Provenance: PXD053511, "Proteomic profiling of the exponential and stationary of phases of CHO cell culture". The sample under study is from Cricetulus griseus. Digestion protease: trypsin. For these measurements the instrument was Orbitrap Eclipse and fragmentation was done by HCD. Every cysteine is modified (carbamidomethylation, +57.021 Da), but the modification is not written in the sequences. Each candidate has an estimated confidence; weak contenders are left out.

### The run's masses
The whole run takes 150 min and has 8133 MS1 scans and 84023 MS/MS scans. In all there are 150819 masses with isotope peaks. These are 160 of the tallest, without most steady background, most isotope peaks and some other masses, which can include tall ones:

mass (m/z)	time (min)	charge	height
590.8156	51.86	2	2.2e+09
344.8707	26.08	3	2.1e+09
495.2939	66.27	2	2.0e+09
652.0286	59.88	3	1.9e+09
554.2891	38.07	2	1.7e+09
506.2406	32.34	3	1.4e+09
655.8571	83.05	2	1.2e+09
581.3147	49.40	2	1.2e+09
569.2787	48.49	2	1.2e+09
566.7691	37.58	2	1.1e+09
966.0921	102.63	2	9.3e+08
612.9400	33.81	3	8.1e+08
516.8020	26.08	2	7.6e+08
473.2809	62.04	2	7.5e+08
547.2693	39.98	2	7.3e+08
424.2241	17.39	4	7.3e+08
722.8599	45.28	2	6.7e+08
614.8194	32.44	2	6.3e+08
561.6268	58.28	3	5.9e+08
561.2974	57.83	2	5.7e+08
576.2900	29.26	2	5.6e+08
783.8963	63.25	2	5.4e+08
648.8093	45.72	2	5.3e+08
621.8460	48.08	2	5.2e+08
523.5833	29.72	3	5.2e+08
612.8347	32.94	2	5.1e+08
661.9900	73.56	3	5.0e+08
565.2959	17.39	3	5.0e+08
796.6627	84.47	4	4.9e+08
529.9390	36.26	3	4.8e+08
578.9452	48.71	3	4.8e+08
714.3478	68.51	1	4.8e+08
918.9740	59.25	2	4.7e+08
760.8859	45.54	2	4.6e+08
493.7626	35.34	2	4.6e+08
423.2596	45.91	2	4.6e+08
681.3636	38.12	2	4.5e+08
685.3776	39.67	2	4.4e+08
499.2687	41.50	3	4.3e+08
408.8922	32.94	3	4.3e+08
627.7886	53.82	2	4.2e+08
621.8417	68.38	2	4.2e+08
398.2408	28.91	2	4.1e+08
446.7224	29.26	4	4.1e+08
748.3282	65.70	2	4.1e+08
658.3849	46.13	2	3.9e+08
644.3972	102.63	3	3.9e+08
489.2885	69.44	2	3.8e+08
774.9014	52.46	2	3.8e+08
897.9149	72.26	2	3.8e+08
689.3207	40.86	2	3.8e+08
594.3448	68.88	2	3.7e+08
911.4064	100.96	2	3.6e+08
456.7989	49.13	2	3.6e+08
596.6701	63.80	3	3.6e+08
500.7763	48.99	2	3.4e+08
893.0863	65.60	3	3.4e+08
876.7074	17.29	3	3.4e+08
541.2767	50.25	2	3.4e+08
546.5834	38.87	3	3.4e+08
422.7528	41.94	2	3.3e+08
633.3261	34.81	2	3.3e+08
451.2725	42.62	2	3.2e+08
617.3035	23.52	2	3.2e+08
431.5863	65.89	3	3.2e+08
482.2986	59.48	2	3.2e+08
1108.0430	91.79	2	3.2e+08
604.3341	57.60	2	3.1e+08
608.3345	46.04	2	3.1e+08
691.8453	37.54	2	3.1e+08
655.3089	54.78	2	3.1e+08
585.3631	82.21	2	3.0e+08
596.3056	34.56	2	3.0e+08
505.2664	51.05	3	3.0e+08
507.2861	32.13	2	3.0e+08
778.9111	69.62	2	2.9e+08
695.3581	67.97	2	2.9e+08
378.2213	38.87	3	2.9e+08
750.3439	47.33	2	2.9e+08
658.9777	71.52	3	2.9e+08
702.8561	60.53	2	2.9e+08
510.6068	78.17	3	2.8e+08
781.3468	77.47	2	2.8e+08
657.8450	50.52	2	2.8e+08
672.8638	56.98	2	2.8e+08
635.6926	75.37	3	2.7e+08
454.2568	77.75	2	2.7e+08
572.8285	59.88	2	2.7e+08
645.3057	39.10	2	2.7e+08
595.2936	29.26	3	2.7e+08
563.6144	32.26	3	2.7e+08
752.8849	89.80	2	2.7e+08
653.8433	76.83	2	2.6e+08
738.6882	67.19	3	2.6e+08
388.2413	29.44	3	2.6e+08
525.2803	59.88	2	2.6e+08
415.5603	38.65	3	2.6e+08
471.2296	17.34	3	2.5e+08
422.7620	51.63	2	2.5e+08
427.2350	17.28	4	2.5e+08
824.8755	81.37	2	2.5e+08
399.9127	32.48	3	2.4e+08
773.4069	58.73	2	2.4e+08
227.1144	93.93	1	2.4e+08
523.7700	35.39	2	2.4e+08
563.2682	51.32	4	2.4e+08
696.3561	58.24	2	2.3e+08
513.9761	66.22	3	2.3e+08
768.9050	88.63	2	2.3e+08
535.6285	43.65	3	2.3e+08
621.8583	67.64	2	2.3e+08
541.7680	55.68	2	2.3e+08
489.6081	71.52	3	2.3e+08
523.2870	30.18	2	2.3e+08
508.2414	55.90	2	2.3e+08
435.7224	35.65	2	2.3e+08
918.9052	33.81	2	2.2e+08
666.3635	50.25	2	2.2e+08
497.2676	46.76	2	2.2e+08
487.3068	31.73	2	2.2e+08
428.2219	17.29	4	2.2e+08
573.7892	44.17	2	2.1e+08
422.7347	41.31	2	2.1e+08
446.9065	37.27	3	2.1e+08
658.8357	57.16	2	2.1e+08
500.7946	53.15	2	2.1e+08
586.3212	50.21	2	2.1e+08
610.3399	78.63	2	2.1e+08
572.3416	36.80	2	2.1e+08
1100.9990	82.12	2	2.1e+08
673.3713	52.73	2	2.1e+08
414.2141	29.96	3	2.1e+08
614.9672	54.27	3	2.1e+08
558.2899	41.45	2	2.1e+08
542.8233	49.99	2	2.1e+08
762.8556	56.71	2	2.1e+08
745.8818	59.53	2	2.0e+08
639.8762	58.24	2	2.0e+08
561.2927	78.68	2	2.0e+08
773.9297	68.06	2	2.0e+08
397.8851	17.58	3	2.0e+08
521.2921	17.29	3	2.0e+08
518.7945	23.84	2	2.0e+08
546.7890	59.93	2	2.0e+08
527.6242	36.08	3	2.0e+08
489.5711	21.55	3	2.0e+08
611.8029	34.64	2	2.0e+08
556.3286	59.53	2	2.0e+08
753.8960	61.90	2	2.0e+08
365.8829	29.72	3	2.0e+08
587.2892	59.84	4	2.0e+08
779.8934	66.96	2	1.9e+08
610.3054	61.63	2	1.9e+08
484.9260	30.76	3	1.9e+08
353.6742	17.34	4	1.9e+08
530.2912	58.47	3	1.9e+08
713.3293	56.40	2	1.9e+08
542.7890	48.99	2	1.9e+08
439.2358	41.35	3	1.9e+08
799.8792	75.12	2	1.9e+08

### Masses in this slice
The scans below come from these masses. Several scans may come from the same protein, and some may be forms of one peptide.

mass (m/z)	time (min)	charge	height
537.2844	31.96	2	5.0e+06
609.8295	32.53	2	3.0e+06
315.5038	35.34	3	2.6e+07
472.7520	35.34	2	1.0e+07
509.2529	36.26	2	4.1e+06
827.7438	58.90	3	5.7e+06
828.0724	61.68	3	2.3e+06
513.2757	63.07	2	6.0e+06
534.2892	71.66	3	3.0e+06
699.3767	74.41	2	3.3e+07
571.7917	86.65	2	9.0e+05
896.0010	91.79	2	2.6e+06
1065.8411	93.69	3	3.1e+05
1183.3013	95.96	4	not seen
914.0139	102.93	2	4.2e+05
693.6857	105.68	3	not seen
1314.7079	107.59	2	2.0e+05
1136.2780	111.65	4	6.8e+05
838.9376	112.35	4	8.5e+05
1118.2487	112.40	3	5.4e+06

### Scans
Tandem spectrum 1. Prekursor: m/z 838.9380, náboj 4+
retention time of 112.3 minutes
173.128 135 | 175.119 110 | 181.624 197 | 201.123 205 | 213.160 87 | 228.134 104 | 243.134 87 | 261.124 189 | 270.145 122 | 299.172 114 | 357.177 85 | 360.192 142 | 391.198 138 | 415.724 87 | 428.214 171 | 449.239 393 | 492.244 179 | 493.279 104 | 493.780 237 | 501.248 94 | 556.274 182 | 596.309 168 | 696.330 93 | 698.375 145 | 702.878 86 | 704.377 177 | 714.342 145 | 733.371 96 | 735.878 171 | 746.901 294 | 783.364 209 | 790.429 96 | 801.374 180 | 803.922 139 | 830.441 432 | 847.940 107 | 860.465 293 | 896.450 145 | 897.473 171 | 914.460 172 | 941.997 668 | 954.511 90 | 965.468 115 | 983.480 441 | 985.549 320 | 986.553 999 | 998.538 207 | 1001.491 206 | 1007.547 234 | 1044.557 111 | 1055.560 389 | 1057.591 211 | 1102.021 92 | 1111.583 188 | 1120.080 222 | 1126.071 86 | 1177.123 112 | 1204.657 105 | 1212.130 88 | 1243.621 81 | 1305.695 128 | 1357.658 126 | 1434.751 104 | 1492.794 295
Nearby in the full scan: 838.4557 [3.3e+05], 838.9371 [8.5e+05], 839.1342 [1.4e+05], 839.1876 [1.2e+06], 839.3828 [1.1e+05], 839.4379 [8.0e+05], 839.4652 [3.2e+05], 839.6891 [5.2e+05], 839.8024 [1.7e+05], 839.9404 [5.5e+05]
Peak assignments: 449.239 (y4+); 596.309 (y5+ +F); 733.371 (y6+ +H); 698.375 (y12++); 1492.794 (y13+ +P); 746.901 (y13++); 803.922 (y14++ +N); 860.465 (y15++ +L); 941.997 (y16++ +Y); 998.538 (y17++ +L); 1055.560 (y18++ +N); 1120.080 (y19++ +E); 299.172 (b3+ +LGQ); 428.214 (b4+ +E); 556.274 (b5+ +Q); 714.342 (b7+ +GT); 801.374 (b8+ +S); 914.460 (b9+ +L); 1001.491 (b10+ +S); 1243.621 (b12+ +LE); 1357.658 (b13+ +N); 696.330 (b7-H2O+); 783.364 (b8-H2O+); 896.450 (b9-H2O+); 983.480 (b10-H2O+); 173.128 (int SL-CO); 201.123 (int SL); 228.134 (int NL); 243.134 (int LE); 261.124 (int PY); 357.177 (int LEN); 360.192 (int PYV); 391.198 (int NLY)
Rank 1: LGQEQGTSLSLENLYLNPHEGLLLHFPYVA (0.99)
From: Amino acid transporter heavy chain SLC3A2 (A0A8C2QQ95)
Looks chimeric with: VETGVLKPGMVVTFAPVNVTTEVK, charge 3, m/z 839.14; its peaks: 790.429 (y7+); 986.553 (y9+); 1057.591 (y10+); 1204.657 (y11+)

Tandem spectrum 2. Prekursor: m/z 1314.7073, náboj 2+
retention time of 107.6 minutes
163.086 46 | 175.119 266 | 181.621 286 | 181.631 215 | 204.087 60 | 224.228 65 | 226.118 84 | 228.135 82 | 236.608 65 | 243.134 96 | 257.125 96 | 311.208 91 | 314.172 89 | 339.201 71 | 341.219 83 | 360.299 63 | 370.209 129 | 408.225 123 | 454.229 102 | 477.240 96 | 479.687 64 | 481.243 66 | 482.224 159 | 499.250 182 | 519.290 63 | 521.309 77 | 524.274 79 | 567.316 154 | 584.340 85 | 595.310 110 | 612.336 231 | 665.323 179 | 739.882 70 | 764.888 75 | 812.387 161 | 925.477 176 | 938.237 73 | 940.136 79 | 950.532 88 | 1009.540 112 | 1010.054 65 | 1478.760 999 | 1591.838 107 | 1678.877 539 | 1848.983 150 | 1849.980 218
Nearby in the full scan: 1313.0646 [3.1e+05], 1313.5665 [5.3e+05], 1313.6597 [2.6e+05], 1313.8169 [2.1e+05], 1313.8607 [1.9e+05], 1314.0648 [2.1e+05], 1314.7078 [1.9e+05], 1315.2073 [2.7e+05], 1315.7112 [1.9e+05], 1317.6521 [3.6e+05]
Peak assignments: 175.119 (y1+ +R); 477.240 (y4+ +NST); 665.323 (y6+ +ST); 812.387 (y7+ +F); 925.477 (y8+ +L); 1478.760 (y14+); 739.882 (y14++); 1591.838 (y15+ +L); 1678.877 (y16+ +S); 1848.983 (y18+ +GI); 243.134 (b2+ +LE); 314.172 (b3+ +A); 499.250 (b5+ +AN); 612.336 (b6+ +L); 950.532 (b10+); 481.243 (b5-H2O+); 482.224 (b5-NH3+); 595.310 (b6-NH3+); 584.340 (a6+); 226.118 (int PAG); 228.135 (int NL); 257.125 (int AAN); 339.201 (int LPAG); 341.219 (int NLL); 370.209 (int AANL); 1849.980 (y18+ 13C)
Rank 1: LEAANLPAGISLPASANLLFSTNSTR (0.99)
From: Amino acid transporter heavy chain SLC3A2 (A0A8C2QQ95)

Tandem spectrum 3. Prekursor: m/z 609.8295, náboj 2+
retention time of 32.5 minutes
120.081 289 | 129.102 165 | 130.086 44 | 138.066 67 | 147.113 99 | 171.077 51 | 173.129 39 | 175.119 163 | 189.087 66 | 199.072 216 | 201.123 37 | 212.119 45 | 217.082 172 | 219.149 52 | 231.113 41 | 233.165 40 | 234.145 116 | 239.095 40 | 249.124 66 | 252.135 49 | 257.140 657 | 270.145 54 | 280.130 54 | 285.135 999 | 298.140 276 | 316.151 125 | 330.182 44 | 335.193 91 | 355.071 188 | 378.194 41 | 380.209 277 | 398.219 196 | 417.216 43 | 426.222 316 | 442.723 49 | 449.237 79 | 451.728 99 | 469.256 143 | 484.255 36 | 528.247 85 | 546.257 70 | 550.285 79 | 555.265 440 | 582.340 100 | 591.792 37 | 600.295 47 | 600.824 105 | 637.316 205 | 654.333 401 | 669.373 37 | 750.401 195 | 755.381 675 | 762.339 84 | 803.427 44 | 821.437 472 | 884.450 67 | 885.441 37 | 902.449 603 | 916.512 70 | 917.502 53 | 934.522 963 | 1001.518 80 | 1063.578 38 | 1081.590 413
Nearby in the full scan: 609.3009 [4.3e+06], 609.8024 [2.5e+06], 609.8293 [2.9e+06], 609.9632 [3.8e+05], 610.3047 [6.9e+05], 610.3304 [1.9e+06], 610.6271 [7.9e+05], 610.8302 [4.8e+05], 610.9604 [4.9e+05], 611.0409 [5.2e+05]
Peak assignments: 147.113 (y1+ +K); 234.145 (y2+ +S); 335.193 (y3+ +T); 449.237 (y4+ +N); 550.285 (y5+ +T); 637.316 (y6+ +S); 750.401 (y7+ +L); 821.437 (y8+ +A); 934.522 (y9+ +I); 1081.590 (y10+ +F); 285.135 (b2+ +HF); 398.219 (b3+ +I); 469.256 (b4+ +A); 582.340 (b5+ +L); 669.373 (b6+ +S); 129.102 (y1-H2O+); 130.086 (y1-NH3+); 803.427 (y8-H2O+); 916.512 (y9-H2O+); 917.502 (y9-NH3+); 1063.578 (y10-H2O+); 380.209 (b3-H2O+); 484.255 (b9-H2O++); 257.140 (a2+); 600.824 (parent-H2O++); 171.077 (int ST-H2O); 173.129 (int LS-CO); 189.087 (int ST); 201.123 (int LS); 120.081 (F immonium)
Rank 1: HFIALSTNTSK (0.99)
From: Glucose-6-phosphate isomerase (GPI, P50309)
Looks chimeric with: ESVFTVEGGHR, charge 2, m/z 609.30; its peaks: 175.119 (y1+); 217.082 (b2+); 316.151 (b3+); 426.222 (y4+); 555.265 (y5+); 654.333 (y6+); 755.381 (y7+); 902.449 (y8+); 1001.518 (y9+)

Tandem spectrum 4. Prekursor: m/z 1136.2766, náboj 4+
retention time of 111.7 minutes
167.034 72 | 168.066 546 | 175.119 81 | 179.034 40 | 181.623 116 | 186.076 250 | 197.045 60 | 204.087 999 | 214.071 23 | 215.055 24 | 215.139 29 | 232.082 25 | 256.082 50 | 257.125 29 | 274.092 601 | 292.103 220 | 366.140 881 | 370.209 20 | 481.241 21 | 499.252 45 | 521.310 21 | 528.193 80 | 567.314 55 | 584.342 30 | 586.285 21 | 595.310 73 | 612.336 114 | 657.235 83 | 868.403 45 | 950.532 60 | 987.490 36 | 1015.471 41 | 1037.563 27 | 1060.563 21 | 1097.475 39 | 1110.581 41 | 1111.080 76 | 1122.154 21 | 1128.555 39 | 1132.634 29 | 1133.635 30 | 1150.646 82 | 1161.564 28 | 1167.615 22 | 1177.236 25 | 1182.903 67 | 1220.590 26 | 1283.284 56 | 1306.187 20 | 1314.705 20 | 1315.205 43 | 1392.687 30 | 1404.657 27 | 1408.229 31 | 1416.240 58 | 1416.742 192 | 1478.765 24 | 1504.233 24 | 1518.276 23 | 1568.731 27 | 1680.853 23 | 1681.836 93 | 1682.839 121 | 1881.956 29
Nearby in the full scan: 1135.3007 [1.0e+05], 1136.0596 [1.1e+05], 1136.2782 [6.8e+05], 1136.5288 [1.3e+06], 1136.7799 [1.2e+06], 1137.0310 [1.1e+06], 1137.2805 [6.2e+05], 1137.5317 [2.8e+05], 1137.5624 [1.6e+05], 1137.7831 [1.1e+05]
Peak assignments: 175.119 (y1+ +R); 1478.765 (y14+); 499.252 (b5+); 612.336 (b6+ +L); 950.532 (b10+); 1037.563 (b11+ +S); 1150.646 (b12+ +L); 481.241 (b5-H2O+); 595.310 (b6-NH3+); 1132.634 (b12-H2O+); 215.139 (a2+); 584.342 (a6+); 168.066 (HexNAc-2H2O oxonium); 186.076 (HexNAc-H2O oxonium); 204.087 (HexNAc oxonium); 274.092 (NeuAc-H2O oxonium); 292.103 (NeuAc oxonium); 366.140 (HexHexNAc oxonium); 528.193 (Hex2HexNAc oxonium); 657.235 (HexHexNAcNeuAc oxonium); 1314.705 (Y0++); 1416.240 (Y1++); 257.125 (int AAN); 370.209 (int AANL); 1133.635 (b12-H2O+ 13C); 1315.205 (Y0++ 13C)
Rank 1: LEAANLPAGISLPASANLLFSTN[+1913.6770]STR (0.90)
From: Amino acid transporter heavy chain SLC3A2 (A0A8C2QQ95)

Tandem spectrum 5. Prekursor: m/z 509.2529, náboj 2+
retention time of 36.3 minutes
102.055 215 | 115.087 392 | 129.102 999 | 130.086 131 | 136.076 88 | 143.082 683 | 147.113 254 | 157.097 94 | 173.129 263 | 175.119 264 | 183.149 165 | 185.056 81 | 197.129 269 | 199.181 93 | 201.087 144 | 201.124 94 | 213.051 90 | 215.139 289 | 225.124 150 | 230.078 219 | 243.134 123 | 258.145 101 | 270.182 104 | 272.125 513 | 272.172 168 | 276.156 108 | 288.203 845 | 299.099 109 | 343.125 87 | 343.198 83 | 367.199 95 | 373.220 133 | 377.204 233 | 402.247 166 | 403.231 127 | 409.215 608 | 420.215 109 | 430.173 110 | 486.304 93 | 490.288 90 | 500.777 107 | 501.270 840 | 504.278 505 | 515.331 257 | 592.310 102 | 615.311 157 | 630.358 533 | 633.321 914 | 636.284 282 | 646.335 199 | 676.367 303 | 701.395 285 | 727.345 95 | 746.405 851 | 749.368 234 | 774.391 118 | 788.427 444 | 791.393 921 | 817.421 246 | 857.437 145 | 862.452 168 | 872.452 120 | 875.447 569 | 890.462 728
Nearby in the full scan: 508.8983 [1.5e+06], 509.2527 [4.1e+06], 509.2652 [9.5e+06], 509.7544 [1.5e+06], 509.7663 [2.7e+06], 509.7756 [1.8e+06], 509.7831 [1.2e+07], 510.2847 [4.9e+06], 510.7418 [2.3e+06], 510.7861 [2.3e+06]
Peak assignments: 175.119 (y1+ +R); 288.203 (y2+ +L); 402.247 (y3+ +N); 515.331 (y4+ +I); 630.358 (y5+ +D); 701.395 (y6+ +A); 788.427 (y7+ +S); 230.078 (b2+ +DN); 213.051 (b2-NH3+); 299.099 (b3-H2O+)
Rank 1: DNSADINLR (0.99)
From: Glucose-6-phosphate isomerase (GPI, P50309)
Looks chimeric with: KVDWLTEK, charge 2, m/z 509.78; its peaks: 147.113 (y1+); 276.156 (y2+); 343.198 (b3+); 377.204 (y3+); 490.288 (y4+); 676.367 (y5+); 791.393 (y6+); 872.452 (b7+); 890.462 (y7+)

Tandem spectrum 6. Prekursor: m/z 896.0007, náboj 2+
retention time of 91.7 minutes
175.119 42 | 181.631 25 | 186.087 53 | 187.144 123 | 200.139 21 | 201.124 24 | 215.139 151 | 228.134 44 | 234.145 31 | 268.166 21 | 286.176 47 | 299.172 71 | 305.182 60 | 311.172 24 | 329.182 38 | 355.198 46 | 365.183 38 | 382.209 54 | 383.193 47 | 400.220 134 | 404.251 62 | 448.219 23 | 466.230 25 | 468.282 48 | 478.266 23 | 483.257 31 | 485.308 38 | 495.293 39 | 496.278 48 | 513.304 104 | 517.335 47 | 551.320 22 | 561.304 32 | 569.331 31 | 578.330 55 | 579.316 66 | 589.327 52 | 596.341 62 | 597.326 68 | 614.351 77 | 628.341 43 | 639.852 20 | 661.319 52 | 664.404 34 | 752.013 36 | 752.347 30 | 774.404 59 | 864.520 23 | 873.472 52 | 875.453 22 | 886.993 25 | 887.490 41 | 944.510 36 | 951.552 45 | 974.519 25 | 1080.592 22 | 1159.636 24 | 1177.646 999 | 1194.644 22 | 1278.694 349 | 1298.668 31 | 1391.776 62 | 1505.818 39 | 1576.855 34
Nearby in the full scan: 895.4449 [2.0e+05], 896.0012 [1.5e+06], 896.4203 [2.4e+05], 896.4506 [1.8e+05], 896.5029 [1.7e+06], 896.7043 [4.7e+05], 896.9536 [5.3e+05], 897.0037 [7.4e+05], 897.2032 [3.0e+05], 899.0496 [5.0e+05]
Peak assignments: 234.145 (y2+ +SK); 305.182 (y3+ +A); 404.251 (y4+ +V); 517.335 (y5+ +I); 664.404 (y6+ +F); 864.520 (y8+ +SL); 951.552 (y9+ +S); 1080.592 (y10+ +E); 1177.646 (y11+ +P); 589.327 (y11++); 1278.694 (y12+ +T); 639.852 (y12++); 1391.776 (y13+ +L); 1505.818 (y14+ +N); 1576.855 (y15+ +A); 215.139 (b2+ +TL); 286.176 (b3+ +A); 400.220 (b4+ +N); 513.304 (b5+ +L); 614.351 (b6+ +T); 1159.636 (y11-H2O+); 268.166 (b3-H2O+); 382.209 (b4-H2O+); 383.193 (b4-NH3+); 495.293 (b5-H2O+); 496.278 (b5-NH3+); 596.341 (b6-H2O+); 597.326 (b6-NH3+); 187.144 (a2+); 485.308 (a5+); 886.993 (parent-H2O++); 887.490 (parent-NH3++); 186.087 (int AN); 200.139 (int NL-CO); 201.124 (int SL); 228.134 (int NL); 299.172 (int LAN); 311.172 (int NLT-H2O); 329.182 (int NLT); 661.319 (int PESSLF)
Rank 1: TLANLTPESSLFIVASK (0.99)
From: Glucose-6-phosphate isomerase (GPI, P50309)

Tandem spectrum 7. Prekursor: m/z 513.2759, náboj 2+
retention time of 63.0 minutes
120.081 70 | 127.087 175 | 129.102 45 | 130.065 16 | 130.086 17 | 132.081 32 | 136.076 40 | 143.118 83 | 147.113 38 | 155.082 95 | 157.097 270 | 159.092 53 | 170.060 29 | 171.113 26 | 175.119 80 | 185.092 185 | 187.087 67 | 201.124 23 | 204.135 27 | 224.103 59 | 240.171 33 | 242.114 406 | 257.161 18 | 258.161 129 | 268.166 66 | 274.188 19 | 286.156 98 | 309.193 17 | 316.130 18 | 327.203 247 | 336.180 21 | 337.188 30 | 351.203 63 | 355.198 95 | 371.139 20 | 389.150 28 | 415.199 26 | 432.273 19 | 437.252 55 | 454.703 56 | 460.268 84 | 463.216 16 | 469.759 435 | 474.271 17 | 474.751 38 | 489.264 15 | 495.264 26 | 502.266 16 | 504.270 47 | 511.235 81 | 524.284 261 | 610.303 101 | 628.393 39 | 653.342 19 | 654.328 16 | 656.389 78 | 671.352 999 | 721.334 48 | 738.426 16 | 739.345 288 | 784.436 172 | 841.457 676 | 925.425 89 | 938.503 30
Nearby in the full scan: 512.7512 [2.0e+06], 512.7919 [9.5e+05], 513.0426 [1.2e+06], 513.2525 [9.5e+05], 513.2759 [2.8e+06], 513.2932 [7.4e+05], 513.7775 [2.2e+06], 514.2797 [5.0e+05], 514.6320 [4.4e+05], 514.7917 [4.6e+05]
Peak assignments: 175.119 (y1+ +R); 274.188 (y2+ +V); 437.252 (y3+ +Y); 524.284 (y4+ +S); 671.352 (y5+ +F); 336.180 (y5++); 784.436 (y6+ +I); 841.457 (y7+ +G); 938.503 (y8+ +P); 469.759 (y8++); 185.092 (b2+ +SP); 242.114 (b3+ +G); 355.198 (b4+ +I); 502.266 (b5+ +F); 257.161 (y2-NH3+); 653.342 (y5-H2O+); 654.328 (y5-NH3+); 224.103 (b3-H2O+); 337.188 (b4-H2O+); 157.097 (a2+); 327.203 (a4+); 474.271 (a5+); 504.270 (parent-H2O++); 127.087 (int PG-CO); 143.118 (int GI-CO); 155.082 (int PG); 171.113 (int GI); 268.166 (int PGI); 120.081 (F immonium); 136.076 (Y immonium)
Rank 1: SPGIFSYVR (0.99)
From: Amino acid transporter heavy chain SLC3A2 (A0A8C2QQ95)

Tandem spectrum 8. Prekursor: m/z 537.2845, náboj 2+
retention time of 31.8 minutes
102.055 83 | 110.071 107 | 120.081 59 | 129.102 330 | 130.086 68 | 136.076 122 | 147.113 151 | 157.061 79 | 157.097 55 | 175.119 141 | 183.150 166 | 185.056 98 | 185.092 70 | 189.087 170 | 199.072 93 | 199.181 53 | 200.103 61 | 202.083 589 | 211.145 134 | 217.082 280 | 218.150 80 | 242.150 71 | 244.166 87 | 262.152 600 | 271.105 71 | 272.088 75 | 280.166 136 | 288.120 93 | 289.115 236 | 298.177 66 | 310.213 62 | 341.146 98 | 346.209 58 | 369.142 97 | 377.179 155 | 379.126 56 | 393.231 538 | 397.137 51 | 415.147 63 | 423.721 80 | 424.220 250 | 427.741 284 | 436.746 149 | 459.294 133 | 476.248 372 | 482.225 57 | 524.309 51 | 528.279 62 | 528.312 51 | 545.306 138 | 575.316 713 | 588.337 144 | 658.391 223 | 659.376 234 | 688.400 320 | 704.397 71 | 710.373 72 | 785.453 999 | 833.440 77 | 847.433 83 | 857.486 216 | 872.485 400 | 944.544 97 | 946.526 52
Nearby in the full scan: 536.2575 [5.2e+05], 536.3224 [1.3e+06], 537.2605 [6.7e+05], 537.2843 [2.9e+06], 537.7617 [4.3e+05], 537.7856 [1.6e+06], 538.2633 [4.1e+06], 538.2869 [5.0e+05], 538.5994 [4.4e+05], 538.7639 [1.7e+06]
Peak assignments: 175.119 (y1+ +R); 262.152 (y2+ +S); 377.179 (y3+ +D); 476.248 (y4+ +V); 575.316 (y5+ +V); 688.400 (y6+ +I); 785.453 (y7+ +P); 393.231 (y7++); 872.485 (y8+ +S); 436.746 (y8++); 202.083 (b2+ +SN); 289.115 (b3+ +S); 427.741 (y8-H2O++); 185.056 (b2-NH3+); 271.105 (b3-H2O+); 272.088 (b3-NH3+); 369.142 (b4-NH3+); 482.225 (b5-NH3+); 528.279 (parent-H2O++); 157.097 (int SP-CO); 183.150 (int PI-CO); 185.092 (int SP); 211.145 (int PI); 280.166 (int SPI-H2O); 298.177 (int SPI); 310.213 (int PIV); 524.309 (int PIVVD)
Rank 1: SNSPIVVDSR (0.99)
From: Glucose-6-phosphate isomerase (GPI, P50309)

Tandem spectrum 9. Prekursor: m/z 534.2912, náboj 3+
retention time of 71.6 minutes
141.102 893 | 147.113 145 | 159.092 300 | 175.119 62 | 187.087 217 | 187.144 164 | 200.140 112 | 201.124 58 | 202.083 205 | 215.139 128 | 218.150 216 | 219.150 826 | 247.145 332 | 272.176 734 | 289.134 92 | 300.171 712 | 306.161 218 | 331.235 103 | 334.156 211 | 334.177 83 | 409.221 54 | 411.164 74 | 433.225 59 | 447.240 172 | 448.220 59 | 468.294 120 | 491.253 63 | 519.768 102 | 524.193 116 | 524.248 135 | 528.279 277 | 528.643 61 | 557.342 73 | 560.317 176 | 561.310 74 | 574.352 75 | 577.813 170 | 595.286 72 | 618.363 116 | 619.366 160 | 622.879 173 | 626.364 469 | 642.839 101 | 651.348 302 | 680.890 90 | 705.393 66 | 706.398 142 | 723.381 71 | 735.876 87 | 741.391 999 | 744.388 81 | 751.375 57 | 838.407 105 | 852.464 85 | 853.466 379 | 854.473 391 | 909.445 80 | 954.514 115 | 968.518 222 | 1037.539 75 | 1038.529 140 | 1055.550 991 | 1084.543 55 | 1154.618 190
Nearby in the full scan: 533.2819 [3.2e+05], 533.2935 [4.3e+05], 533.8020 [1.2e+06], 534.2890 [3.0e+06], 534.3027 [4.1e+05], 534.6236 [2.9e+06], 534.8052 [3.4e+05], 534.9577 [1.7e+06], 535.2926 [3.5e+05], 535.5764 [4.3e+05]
Peak assignments: 147.113 (y1+ +K); 218.150 (y2+ +A); 331.235 (y3+ +I); 468.294 (y4+ +H); 626.364 (y6+ +GT); 741.391 (y7+ +D); 854.473 (y8+ +I); 968.518 (y9+ +N); 1055.550 (y10+ +S); 528.279 (y10++); 1154.618 (y11+ +V); 577.813 (y11++); 651.348 (y12++ +F); 744.388 (y13++ +W); 300.171 (b2+ +IW); 447.240 (b3+ +F); 200.140 (y2-H2O+); 201.124 (y2-NH3+); 723.381 (y7-H2O+); 1037.539 (y10-H2O+); 1038.529 (y10-NH3+); 519.768 (y10-NH3++); 642.839 (y12-NH3++); 735.876 (y13-NH3++); 272.176 (a2+); 202.083 (int SN); 219.150 (int FV-CO); 247.145 (int FV); 306.161 (int WF-CO); 334.156 (int WF); 334.177 (int FVS); 409.221 (int GTHI); 411.164 (int DGTH); 433.225 (int WFV); 448.220 (int FVSN); 159.092 (W immonium)
Rank 1: IWFVSNIDGTHIAK (0.99)
From: Glucose-6-phosphate isomerase (GPI, P50309)

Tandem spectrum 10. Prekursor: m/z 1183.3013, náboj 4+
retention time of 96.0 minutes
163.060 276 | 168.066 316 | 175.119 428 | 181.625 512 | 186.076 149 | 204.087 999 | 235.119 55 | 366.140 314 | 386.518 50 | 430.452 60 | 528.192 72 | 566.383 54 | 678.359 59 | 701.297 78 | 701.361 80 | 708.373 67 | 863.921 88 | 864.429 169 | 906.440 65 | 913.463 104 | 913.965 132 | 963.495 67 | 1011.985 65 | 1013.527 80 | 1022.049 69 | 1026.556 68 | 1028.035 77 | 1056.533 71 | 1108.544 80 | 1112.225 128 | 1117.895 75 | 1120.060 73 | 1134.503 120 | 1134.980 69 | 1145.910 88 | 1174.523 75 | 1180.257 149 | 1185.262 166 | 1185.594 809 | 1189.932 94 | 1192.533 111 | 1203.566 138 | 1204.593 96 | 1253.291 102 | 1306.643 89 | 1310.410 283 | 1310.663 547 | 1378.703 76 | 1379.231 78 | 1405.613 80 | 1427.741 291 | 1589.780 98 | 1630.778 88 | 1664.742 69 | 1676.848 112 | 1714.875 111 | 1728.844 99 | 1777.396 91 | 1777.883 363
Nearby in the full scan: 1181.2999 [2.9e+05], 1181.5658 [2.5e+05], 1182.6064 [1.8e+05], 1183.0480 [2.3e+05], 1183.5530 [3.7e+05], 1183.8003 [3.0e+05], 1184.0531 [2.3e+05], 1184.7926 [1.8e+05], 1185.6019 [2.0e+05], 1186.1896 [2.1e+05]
Peak assignments: none made
Rank 1: no confident match

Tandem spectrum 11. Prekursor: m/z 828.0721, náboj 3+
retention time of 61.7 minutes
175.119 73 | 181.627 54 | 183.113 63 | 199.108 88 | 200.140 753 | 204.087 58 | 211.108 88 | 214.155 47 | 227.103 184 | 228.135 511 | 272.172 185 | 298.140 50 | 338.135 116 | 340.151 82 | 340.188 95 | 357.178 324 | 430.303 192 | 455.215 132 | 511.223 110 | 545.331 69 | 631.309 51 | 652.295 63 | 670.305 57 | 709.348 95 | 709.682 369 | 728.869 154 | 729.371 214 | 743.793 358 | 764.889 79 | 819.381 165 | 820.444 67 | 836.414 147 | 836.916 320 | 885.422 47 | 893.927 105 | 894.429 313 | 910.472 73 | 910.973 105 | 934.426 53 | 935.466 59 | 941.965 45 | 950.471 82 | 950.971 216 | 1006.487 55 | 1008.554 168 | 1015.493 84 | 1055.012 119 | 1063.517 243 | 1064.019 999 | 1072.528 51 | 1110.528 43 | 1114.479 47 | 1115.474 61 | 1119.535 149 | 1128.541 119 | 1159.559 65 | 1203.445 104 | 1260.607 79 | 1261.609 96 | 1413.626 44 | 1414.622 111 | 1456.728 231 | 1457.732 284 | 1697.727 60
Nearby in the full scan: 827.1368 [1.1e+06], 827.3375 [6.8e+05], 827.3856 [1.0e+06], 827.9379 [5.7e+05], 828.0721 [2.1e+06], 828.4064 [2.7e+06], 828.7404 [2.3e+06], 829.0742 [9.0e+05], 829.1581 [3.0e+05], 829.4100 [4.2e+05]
Peak assignments: 430.303 (y4+); 545.331 (y5+ +N[+0.9840]); 820.444 (y8+ +SST); 935.466 (y9+ +D); 1072.528 (y10+ +H); 1159.559 (y11+ +S); 1260.607 (y12+ +T); 1456.728 (y14+ +PV); 728.869 (y14++); 836.414 (y17++ +GSA); 893.927 (y18++ +D); 950.471 (y19++ +L); 1063.517 (y21++ +PE); 709.348 (y21+++); 228.135 (b2+ +NI); 357.178 (b3+ +E); 885.422 (y18-NH3++); 1006.487 (y20-NH3++); 1055.012 (y21-NH3++); 1119.535 (y22-NH3++); 211.108 (b2-NH3+); 340.151 (b3-NH3+); 200.140 (a2+); 340.188 (int IEP); 455.215 (int PELD); 729.371 (y14++ 13C); 1261.609 (y12+ 13C); 1457.732 (y14+ 13C)
Rank 1: NIEPELDGSAPVTSHDSSTN[+0.9840]GLIK (0.99)
From: Glucose-6-phosphate isomerase (GPI, P50309)

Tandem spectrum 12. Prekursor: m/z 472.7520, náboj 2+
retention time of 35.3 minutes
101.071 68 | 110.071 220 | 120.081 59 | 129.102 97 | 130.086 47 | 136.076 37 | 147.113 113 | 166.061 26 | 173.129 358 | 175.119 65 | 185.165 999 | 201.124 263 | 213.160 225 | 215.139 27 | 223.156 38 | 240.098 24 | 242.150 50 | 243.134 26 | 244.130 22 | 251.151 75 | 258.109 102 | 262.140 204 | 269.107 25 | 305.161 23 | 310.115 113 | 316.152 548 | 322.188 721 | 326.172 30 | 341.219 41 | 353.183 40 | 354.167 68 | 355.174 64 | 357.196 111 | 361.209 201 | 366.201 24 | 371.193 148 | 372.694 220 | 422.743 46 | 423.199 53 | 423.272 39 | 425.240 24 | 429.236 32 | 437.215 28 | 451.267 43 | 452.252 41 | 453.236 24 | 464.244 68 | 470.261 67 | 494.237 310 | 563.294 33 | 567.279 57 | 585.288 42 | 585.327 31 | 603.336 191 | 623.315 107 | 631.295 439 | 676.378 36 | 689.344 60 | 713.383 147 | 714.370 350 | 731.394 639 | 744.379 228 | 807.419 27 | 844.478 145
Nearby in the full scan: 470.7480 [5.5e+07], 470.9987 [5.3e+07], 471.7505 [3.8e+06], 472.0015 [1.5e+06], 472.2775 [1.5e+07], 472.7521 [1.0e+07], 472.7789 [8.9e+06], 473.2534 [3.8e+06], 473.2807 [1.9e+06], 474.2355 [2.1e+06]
Peak assignments: 175.119 (y1+ +R); 322.188 (y2+ +F); 437.215 (y3+ +D); 494.237 (y4+ +G); 631.295 (y5+ +H); 316.152 (y5++); 744.379 (y6+ +L); 372.694 (y6++); 429.236 (y7++ +L); 201.124 (b2+ +SL); 451.267 (b4+ +LH); 623.315 (b6+ +GD); 305.161 (y2-NH3+); 173.129 (a2+); 423.272 (a4+); 223.156 (int LH-CO); 251.151 (int LH); 310.115 (int HGD); 423.199 (int LHGD); 110.071 (H immonium); 120.081 (F immonium)
Rank 1: SLLHGDFR (0.99)
From: Amino acid transporter heavy chain SLC3A2 (A0A8C2QQ95)
Looks chimeric with: VIQEIVDK, charge 2, m/z 472.28; its peaks: 147.113 (y1+); 213.160 (b2+); 262.140 (y2+); 341.219 (b3+); 361.209 (y3+); 470.261 (b4+); 603.336 (y5+); 731.394 (y6+); 844.478 (y7+)

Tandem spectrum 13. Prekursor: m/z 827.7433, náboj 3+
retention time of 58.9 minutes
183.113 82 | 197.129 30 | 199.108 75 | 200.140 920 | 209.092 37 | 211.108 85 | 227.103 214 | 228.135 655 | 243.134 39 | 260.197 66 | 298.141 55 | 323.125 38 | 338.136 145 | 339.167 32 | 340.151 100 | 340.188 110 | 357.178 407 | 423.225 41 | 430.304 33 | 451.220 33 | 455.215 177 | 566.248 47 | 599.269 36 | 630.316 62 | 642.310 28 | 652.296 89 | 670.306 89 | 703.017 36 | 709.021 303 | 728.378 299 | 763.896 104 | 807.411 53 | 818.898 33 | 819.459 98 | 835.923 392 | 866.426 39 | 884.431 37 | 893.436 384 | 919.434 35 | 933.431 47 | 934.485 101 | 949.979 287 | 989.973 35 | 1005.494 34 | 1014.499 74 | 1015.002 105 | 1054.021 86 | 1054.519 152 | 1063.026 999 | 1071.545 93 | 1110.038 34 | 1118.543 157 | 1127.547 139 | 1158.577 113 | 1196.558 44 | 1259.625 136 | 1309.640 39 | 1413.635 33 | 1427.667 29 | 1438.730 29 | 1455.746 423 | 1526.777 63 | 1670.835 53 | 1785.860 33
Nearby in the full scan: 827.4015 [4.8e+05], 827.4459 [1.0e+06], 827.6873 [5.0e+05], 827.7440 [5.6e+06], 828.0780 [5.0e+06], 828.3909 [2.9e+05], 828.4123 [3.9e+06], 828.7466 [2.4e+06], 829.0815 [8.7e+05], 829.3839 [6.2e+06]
Against scan 11, the neutral mass is about 0.99 Da lighter. Recurring here: scan 11's b2+, b3+ and y4+. Shifted by that mass: scan 11's y8+ to 819.459, y9+ to 934.485, y10+ to 1071.545, y11+ to 1158.577, y12+ to 1259.625.
Peak assignments: 260.197 (y2+ +IK); 430.304 (y4+ +GL); 819.459 (y8+); 934.485 (y9+ +D); 1071.545 (y10+ +H); 1158.577 (y11+ +S); 1259.625 (y12+ +T); 630.316 (y12++); 1455.746 (y14+ +PV); 728.378 (y14++); 1526.777 (y15+ +A); 763.896 (y15++); 807.411 (y16++ +S); 1670.835 (y17+ +G); 835.923 (y17++); 1785.860 (y18+ +D); 893.436 (y18++); 949.979 (y19++ +L); 1014.499 (y20++ +E); 1063.026 (y21++ +P); 709.021 (y21+++); 1127.547 (y22++ +E); 228.135 (b2+ +NI); 357.178 (b3+ +E); 1054.519 (y10-NH3+); 1438.730 (y14-NH3+); 884.431 (y18-H2O++); 1005.494 (y20-H2O++); 1054.021 (y21-H2O++); 1118.543 (y22-H2O++); 211.108 (b2-NH3+); 339.167 (b3-H2O+); 340.151 (b3-NH3+); 566.248 (b5-NH3+); 200.140 (a2+); 197.129 (int PV); 199.108 (int EP-CO); 209.092 (int EP-H2O); 227.103 (int EP); 243.134 (int IE); 340.188 (int IEP); 455.215 (int PELD); 599.269 (int PELDGS); 1015.002 (y20++ 13C)
Rank 1: NIEPELDGSAPVTSHDSSTNGLIK (0.99)
From: Glucose-6-phosphate isomerase (GPI, P50309)

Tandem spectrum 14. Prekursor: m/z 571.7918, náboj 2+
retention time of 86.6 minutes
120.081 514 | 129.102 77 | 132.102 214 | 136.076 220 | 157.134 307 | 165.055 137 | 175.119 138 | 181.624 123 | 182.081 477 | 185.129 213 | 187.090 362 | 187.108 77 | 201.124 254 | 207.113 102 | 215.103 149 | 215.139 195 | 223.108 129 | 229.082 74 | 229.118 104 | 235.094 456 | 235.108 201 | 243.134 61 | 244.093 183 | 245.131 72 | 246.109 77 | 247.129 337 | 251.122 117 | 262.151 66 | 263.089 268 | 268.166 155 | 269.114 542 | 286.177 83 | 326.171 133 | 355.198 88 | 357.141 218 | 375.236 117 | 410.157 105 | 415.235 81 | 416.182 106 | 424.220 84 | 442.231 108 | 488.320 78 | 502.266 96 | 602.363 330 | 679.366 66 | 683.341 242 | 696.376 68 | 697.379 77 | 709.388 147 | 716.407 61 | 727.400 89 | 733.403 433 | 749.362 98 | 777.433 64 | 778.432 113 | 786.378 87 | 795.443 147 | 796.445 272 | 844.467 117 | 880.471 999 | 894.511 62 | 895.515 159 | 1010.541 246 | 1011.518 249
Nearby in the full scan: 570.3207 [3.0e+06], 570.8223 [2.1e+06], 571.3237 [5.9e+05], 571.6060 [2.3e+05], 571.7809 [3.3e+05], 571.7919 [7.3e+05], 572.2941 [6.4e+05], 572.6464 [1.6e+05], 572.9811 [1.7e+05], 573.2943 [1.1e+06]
Peak assignments: 182.081 (y1+ +Y); 269.114 (y2+ +S); 416.182 (y3+ +F); 683.341 (y6+ +PGI); 185.129 (b2+ +AL); 286.177 (b3+ +T); 727.400 (b8+); 268.166 (b3-H2O+); 355.198 (b4-H2O+); 442.231 (b5-H2O+); 709.388 (b8-H2O+); 157.134 (a2+); 415.235 (int PGIF); 502.266 (int PGIFS); 120.081 (F immonium); 136.076 (Y immonium)
Rank 1: ALTSSPGIFSY (0.99)
From: Amino acid transporter heavy chain SLC3A2 (A0A8C2QQ95)

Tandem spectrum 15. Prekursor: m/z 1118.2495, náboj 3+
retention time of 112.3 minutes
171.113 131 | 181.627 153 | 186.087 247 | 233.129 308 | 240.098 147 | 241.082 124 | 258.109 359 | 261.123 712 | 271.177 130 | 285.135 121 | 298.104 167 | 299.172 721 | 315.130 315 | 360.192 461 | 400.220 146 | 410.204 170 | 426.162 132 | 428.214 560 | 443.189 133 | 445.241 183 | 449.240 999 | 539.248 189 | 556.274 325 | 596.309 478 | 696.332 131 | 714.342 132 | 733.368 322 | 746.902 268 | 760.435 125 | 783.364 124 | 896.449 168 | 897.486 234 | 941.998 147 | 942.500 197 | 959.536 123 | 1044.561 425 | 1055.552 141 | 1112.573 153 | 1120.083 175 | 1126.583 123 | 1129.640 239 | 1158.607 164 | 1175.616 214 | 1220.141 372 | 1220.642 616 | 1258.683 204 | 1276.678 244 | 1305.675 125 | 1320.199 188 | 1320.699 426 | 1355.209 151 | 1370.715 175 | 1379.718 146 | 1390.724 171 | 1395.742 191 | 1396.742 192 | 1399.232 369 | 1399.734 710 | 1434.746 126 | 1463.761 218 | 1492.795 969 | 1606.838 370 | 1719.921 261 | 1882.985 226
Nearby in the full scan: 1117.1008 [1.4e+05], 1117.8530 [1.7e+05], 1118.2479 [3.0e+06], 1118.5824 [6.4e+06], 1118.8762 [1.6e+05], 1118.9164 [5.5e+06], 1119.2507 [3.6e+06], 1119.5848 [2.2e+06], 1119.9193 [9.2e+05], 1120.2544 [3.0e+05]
The same neutral mass as scan 1, in a different charge state and at about the same time. Recurring here: scan 1's y4+, y5+, y6+, y13+, y13++, y16++, y18++ and y19++.
Peak assignments: 449.240 (y4+); 596.309 (y5+ +F); 733.368 (y6+ +H); 959.536 (y8+ +LL); 1129.640 (y10+ +GL); 1258.683 (y11+ +E); 1395.742 (y12+ +H); 1492.795 (y13+ +P); 746.902 (y13++); 1606.838 (y14+ +N); 1719.921 (y15+ +L); 1882.985 (y16+ +Y); 941.998 (y16++); 1055.552 (y18++ +NL); 1120.083 (y19++ +E); 1220.141 (y21++ +SL); 1276.678 (y22++ +L); 1320.199 (y23++ +S); 1370.715 (y24++ +T); 1399.232 (y25++ +G); 171.113 (b2+ +LG); 299.172 (b3+ +Q); 428.214 (b4+ +E); 556.274 (b5+ +Q); 714.342 (b7+ +GT); 1390.724 (y25-NH3++); 410.204 (b4-H2O+); 539.248 (b5-NH3+); 696.332 (b7-H2O+); 783.364 (b8-H2O+); 896.449 (b9-H2O+); 271.177 (a3+); 400.220 (a4+); 1112.573 (parent-NH3+++); 186.087 (int GQ); 233.129 (int PY-CO); 240.098 (int QE-H2O); 258.109 (int QE); 261.123 (int PY); 285.135 (int HF); 315.130 (int GQE); 360.192 (int PYV); 443.189 (int GQEQ); 942.500 (y16++ 13C); 1220.642 (y21++ 13C); 1320.699 (y23++ 13C); 1396.742 (y12+ 13C); 1399.734 (y25++ 13C)
Rank 1: LGQEQGTSLSLENLYLNPHEGLLLHFPYVA (0.99)
From: Amino acid transporter heavy chain SLC3A2 (A0A8C2QQ95)

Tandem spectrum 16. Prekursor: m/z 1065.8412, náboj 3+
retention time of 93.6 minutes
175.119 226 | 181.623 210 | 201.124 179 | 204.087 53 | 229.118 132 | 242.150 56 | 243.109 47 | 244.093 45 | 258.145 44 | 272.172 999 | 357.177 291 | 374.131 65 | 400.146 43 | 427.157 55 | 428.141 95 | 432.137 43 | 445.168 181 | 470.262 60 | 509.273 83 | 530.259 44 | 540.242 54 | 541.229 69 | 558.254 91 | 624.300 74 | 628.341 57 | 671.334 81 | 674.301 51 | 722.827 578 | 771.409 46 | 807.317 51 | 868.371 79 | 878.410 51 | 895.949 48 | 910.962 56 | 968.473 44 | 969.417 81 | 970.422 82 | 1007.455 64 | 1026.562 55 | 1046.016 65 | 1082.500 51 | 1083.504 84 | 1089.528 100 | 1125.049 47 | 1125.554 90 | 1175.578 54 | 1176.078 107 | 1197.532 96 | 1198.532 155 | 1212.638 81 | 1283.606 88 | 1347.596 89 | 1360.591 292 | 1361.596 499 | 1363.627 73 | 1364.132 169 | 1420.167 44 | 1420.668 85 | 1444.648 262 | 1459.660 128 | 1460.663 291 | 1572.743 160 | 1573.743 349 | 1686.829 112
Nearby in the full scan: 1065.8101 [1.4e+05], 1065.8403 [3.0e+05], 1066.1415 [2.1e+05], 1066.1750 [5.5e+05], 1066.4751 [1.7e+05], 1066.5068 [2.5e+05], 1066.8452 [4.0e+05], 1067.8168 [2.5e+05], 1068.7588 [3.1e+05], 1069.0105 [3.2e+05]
Peak assignments: 175.119 (y1+ +R); 272.172 (y2+ +P); 628.341 (y5+ +QLD); 1026.562 (y9+); 1212.638 (y10+ +W); 1046.016 (y19++); 1089.528 (y20++ +S); 1125.049 (y21++ +A); 1175.578 (y22++ +T); 1283.606 (y24++ +SE); 1363.627 (y25++ +C); 1420.167 (y26++ +L); 229.118 (b2+ +DL); 357.177 (b3+ +Q); 470.262 (b4+ +L); 201.124 (a2+); 243.109 (int GGQ); 1125.554 (y21++ 13C); 1176.078 (y22++ 13C); 1364.132 (y25++ 13C); 1420.668 (y26++ 13C)
Rank 1: DLQLCSETASGVDVGGQHEWGELVQLDPR (0.99)
From: Transcription elongation factor SPT5 (Supt5h, A0A9J7GLD6)

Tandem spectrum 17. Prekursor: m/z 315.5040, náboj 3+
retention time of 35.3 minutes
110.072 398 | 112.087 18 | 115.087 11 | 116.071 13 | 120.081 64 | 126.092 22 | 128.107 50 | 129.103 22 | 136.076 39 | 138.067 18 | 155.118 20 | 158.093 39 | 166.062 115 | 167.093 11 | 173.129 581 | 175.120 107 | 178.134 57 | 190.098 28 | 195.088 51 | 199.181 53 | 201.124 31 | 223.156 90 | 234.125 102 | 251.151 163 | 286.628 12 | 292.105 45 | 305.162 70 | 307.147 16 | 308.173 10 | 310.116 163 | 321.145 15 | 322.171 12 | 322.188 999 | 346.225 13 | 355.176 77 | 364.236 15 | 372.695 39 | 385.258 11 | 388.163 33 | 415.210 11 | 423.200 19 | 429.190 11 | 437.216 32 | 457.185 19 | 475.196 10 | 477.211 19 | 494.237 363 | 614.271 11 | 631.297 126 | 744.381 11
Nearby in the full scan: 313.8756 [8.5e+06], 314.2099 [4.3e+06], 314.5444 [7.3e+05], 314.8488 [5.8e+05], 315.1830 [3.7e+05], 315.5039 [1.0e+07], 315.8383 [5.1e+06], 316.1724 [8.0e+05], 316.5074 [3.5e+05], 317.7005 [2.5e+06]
Same neutral mass as scan 12, in a different charge state and at about the same time. Recurring here: scan 12's b2+, y1+, y2+, y3+, y4+, y5+, y6+ and y6++.
Peak assignments: 175.120 (y1+ +R); 322.188 (y2+ +F); 437.216 (y3+ +D); 494.237 (y4+ +G); 631.297 (y5+ +H); 744.381 (y6+ +L); 372.695 (y6++); 201.124 (b2+ +SL); 158.093 (y1-NH3+); 305.162 (y2-NH3+); 477.211 (y4-NH3+); 614.271 (y5-NH3+); 307.147 (y5-H2O++); 173.129 (a2+); 167.093 (int HG-CO); 195.088 (int HG); 223.156 (int LH-CO); 251.151 (int LH); 308.173 (int LHG); 310.116 (int HGD); 364.236 (int LLH); 423.200 (int LHGD); 457.185 (int HGDF); 110.072 (H immonium); 112.087 (R-NH3 immonium); 120.081 (F immonium)
Rank 1: SLLHGDFR (0.99)
From: Amino acid transporter heavy chain SLC3A2 (A0A8C2QQ95)

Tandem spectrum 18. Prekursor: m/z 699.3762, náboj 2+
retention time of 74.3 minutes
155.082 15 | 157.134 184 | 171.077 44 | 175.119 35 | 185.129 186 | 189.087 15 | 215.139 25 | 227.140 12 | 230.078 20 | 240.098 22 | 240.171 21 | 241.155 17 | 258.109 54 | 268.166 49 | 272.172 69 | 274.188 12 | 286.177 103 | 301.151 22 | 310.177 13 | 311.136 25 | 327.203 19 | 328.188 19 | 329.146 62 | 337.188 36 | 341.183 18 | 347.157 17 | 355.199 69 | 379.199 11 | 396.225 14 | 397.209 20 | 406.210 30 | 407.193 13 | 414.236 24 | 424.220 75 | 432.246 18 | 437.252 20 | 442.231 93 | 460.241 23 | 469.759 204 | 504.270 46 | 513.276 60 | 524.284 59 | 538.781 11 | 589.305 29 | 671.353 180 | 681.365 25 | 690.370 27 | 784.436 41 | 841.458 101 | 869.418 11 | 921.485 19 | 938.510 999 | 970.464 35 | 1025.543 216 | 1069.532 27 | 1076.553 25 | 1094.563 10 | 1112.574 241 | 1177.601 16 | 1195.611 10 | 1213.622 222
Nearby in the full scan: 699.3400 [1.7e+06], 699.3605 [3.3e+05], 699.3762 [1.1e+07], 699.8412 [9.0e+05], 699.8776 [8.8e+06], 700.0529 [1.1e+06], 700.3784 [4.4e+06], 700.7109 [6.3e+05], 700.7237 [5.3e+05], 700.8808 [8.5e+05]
Against scan 14, this peptide measures about 255.17 Da heavier. Recurring here: scan 14's b2+ and b3+. Moved by the same mass: scan 14's y1+ to 437.252 (y3+ here), y2+ to 524.284 (y4+ here), y3+ to 671.353 (y5+ here), y6+ to 938.510 (y8+ here).
Peak assignments: 175.119 (y1+ +R); 274.188 (y2+ +V); 437.252 (y3+ +Y); 524.284 (y4+ +S); 671.353 (y5+ +F); 784.436 (y6+ +I); 841.458 (y7+ +G); 938.510 (y8+ +P); 469.759 (y8++); 1025.543 (y9+ +S); 513.276 (y9++); 1112.574 (y10+ +S); 1213.622 (y11+ +T); 185.129 (b2+ +AL); 286.177 (b3+ +T); 460.241 (b5+ +SS); 921.485 (y8-NH3+); 504.270 (y9-H2O++); 1094.563 (y10-H2O+); 1195.611 (y11-H2O+); 268.166 (b3-H2O+); 355.199 (b4-H2O+); 442.231 (b5-H2O+); 157.134 (a2+); 432.246 (a5+); 690.370 (parent-H2O++); 155.082 (int PG); 171.077 (int TS-H2O); 189.087 (int TS); 215.139 (int LT); 329.146 (int SSPG)
Rank 1: ALTSSPGIFSYVR (0.99)
From: Amino acid transporter heavy chain SLC3A2 (A0A8C2QQ95)

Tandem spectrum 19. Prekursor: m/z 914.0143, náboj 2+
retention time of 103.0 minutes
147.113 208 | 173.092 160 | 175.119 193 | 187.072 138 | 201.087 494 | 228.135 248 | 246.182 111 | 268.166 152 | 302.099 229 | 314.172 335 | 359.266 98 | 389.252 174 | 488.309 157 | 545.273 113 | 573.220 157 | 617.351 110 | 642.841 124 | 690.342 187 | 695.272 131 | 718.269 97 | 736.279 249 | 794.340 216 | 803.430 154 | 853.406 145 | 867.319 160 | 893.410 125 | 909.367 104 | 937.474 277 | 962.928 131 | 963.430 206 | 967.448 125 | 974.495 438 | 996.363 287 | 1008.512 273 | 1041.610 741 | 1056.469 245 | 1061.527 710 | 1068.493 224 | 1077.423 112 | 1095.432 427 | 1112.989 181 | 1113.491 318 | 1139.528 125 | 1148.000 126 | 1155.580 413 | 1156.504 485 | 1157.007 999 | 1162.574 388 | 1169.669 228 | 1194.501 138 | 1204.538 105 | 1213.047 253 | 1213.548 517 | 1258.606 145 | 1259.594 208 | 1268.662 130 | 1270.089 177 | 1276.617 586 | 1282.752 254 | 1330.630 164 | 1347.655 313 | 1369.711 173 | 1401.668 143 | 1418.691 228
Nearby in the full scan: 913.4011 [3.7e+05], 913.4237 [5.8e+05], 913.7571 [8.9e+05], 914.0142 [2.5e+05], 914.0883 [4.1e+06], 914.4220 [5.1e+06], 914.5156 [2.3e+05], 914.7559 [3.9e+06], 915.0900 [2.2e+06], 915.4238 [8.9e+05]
Peak assignments: 175.119 (y1+ +R); 1041.610 (y9+); 1169.669 (y10+ +Q); 1282.752 (y11+ +I); 545.273 (b5+)
Rank 1: YNPAVIQPPVIAEFIR (0.90)
From: Copper-transporting ATPase 1 (ATP7A, P49015)

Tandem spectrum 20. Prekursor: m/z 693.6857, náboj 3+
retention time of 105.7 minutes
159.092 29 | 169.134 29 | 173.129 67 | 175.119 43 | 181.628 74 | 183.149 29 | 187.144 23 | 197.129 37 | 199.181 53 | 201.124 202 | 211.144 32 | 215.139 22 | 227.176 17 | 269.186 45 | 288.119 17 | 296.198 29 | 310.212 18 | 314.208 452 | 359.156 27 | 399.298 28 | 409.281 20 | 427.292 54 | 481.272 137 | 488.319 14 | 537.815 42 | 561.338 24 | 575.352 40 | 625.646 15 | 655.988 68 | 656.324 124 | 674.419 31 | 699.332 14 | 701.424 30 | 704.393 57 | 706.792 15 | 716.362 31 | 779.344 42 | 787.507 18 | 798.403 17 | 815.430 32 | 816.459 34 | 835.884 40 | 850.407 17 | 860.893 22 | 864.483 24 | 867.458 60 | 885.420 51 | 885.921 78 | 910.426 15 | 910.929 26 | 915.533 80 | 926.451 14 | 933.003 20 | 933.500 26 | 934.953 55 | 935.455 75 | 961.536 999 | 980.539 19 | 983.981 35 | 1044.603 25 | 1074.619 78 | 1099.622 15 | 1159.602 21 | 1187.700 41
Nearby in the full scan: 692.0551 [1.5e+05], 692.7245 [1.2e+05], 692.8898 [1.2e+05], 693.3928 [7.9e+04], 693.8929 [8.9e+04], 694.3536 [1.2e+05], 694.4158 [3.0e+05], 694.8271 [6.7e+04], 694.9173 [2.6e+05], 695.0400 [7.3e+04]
Peak assignments: none made
Rank 1: not identified
Seems to contain ions of: SLLIPYLDNLVK, charge 2, m/z 694.42; its peaks: 201.124 (b2+); 314.208 (b3+); 427.292 (b4+); 701.424 (y6+); 864.483 (y7+); 961.536 (y8+); 1074.619 (y9+); 1187.700 (y10+)

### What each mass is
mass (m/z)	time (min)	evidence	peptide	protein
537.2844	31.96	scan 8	SNSPIVVDSR	GPI
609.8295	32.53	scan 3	HFIALSTNTSK	GPI
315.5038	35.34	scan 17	SLLHGDFR	Amino acid transporter heavy chain SLC3A2 (A0A8C2QQ95)
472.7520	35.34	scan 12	SLLHGDFR	Amino acid transporter heavy chain SLC3A2 (A0A8C2QQ95)
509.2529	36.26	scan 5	DNSADINLR	GPI
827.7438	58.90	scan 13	NIEPELDGSAPVTSHDSSTNGLIK	GPI
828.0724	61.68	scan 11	NIEPELDGSAPVTSHDSSTN[+0.9840]GLIK	GPI
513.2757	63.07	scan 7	SPGIFSYVR	Amino acid transporter heavy chain SLC3A2 (A0A8C2QQ95)
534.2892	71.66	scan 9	IWFVSNIDGTHIAK	GPI
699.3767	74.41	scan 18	ALTSSPGIFSYVR	Amino acid transporter heavy chain SLC3A2 (A0A8C2QQ95)
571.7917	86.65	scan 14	ALTSSPGIFSY	Amino acid transporter heavy chain SLC3A2 (A0A8C2QQ95)
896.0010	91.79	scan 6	TLANLTPESSLFIVASK	GPI
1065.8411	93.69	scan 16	DLQLCSETASGVDVGGQHEWGELVQLDPR	Supt5h
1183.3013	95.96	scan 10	unlabelled	-
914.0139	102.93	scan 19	YNPAVIQPPVIAEFIR	ATP7A
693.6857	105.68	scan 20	unlabelled	-
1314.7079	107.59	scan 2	LEAANLPAGISLPASANLLFSTNSTR	Amino acid transporter heavy chain SLC3A2 (A0A8C2QQ95)
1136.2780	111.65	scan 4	LEAANLPAGISLPASANLLFSTN[+1913.6770]STR	Amino acid transporter heavy chain SLC3A2 (A0A8C2QQ95)
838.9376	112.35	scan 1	LGQEQGTSLSLENLYLNPHEGLLLHFPYVA	Amino acid transporter heavy chain SLC3A2 (A0A8C2QQ95)
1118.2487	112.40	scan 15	LGQEQGTSLSLENLYLNPHEGLLLHFPYVA	Amino acid transporter heavy chain SLC3A2 (A0A8C2QQ95)

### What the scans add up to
- Scans 1, 2, 4, 7, 12, 14, 15, 17 and 18: 6 peptides of Amino acid transporter heavy chain SLC3A2 (A0A8C2QQ95). These scans cover residues 474-494 and 517-572 of its 572 residues.
- Scans 3, 5, 6, 8, 9, 11 and 13: 6 peptides of Glucose-6-phosphate isomerase (GPI, P50309). These scans cover residues 19-27, 107-116, 181-211, 242-252 and 524-547 of its 558 residues.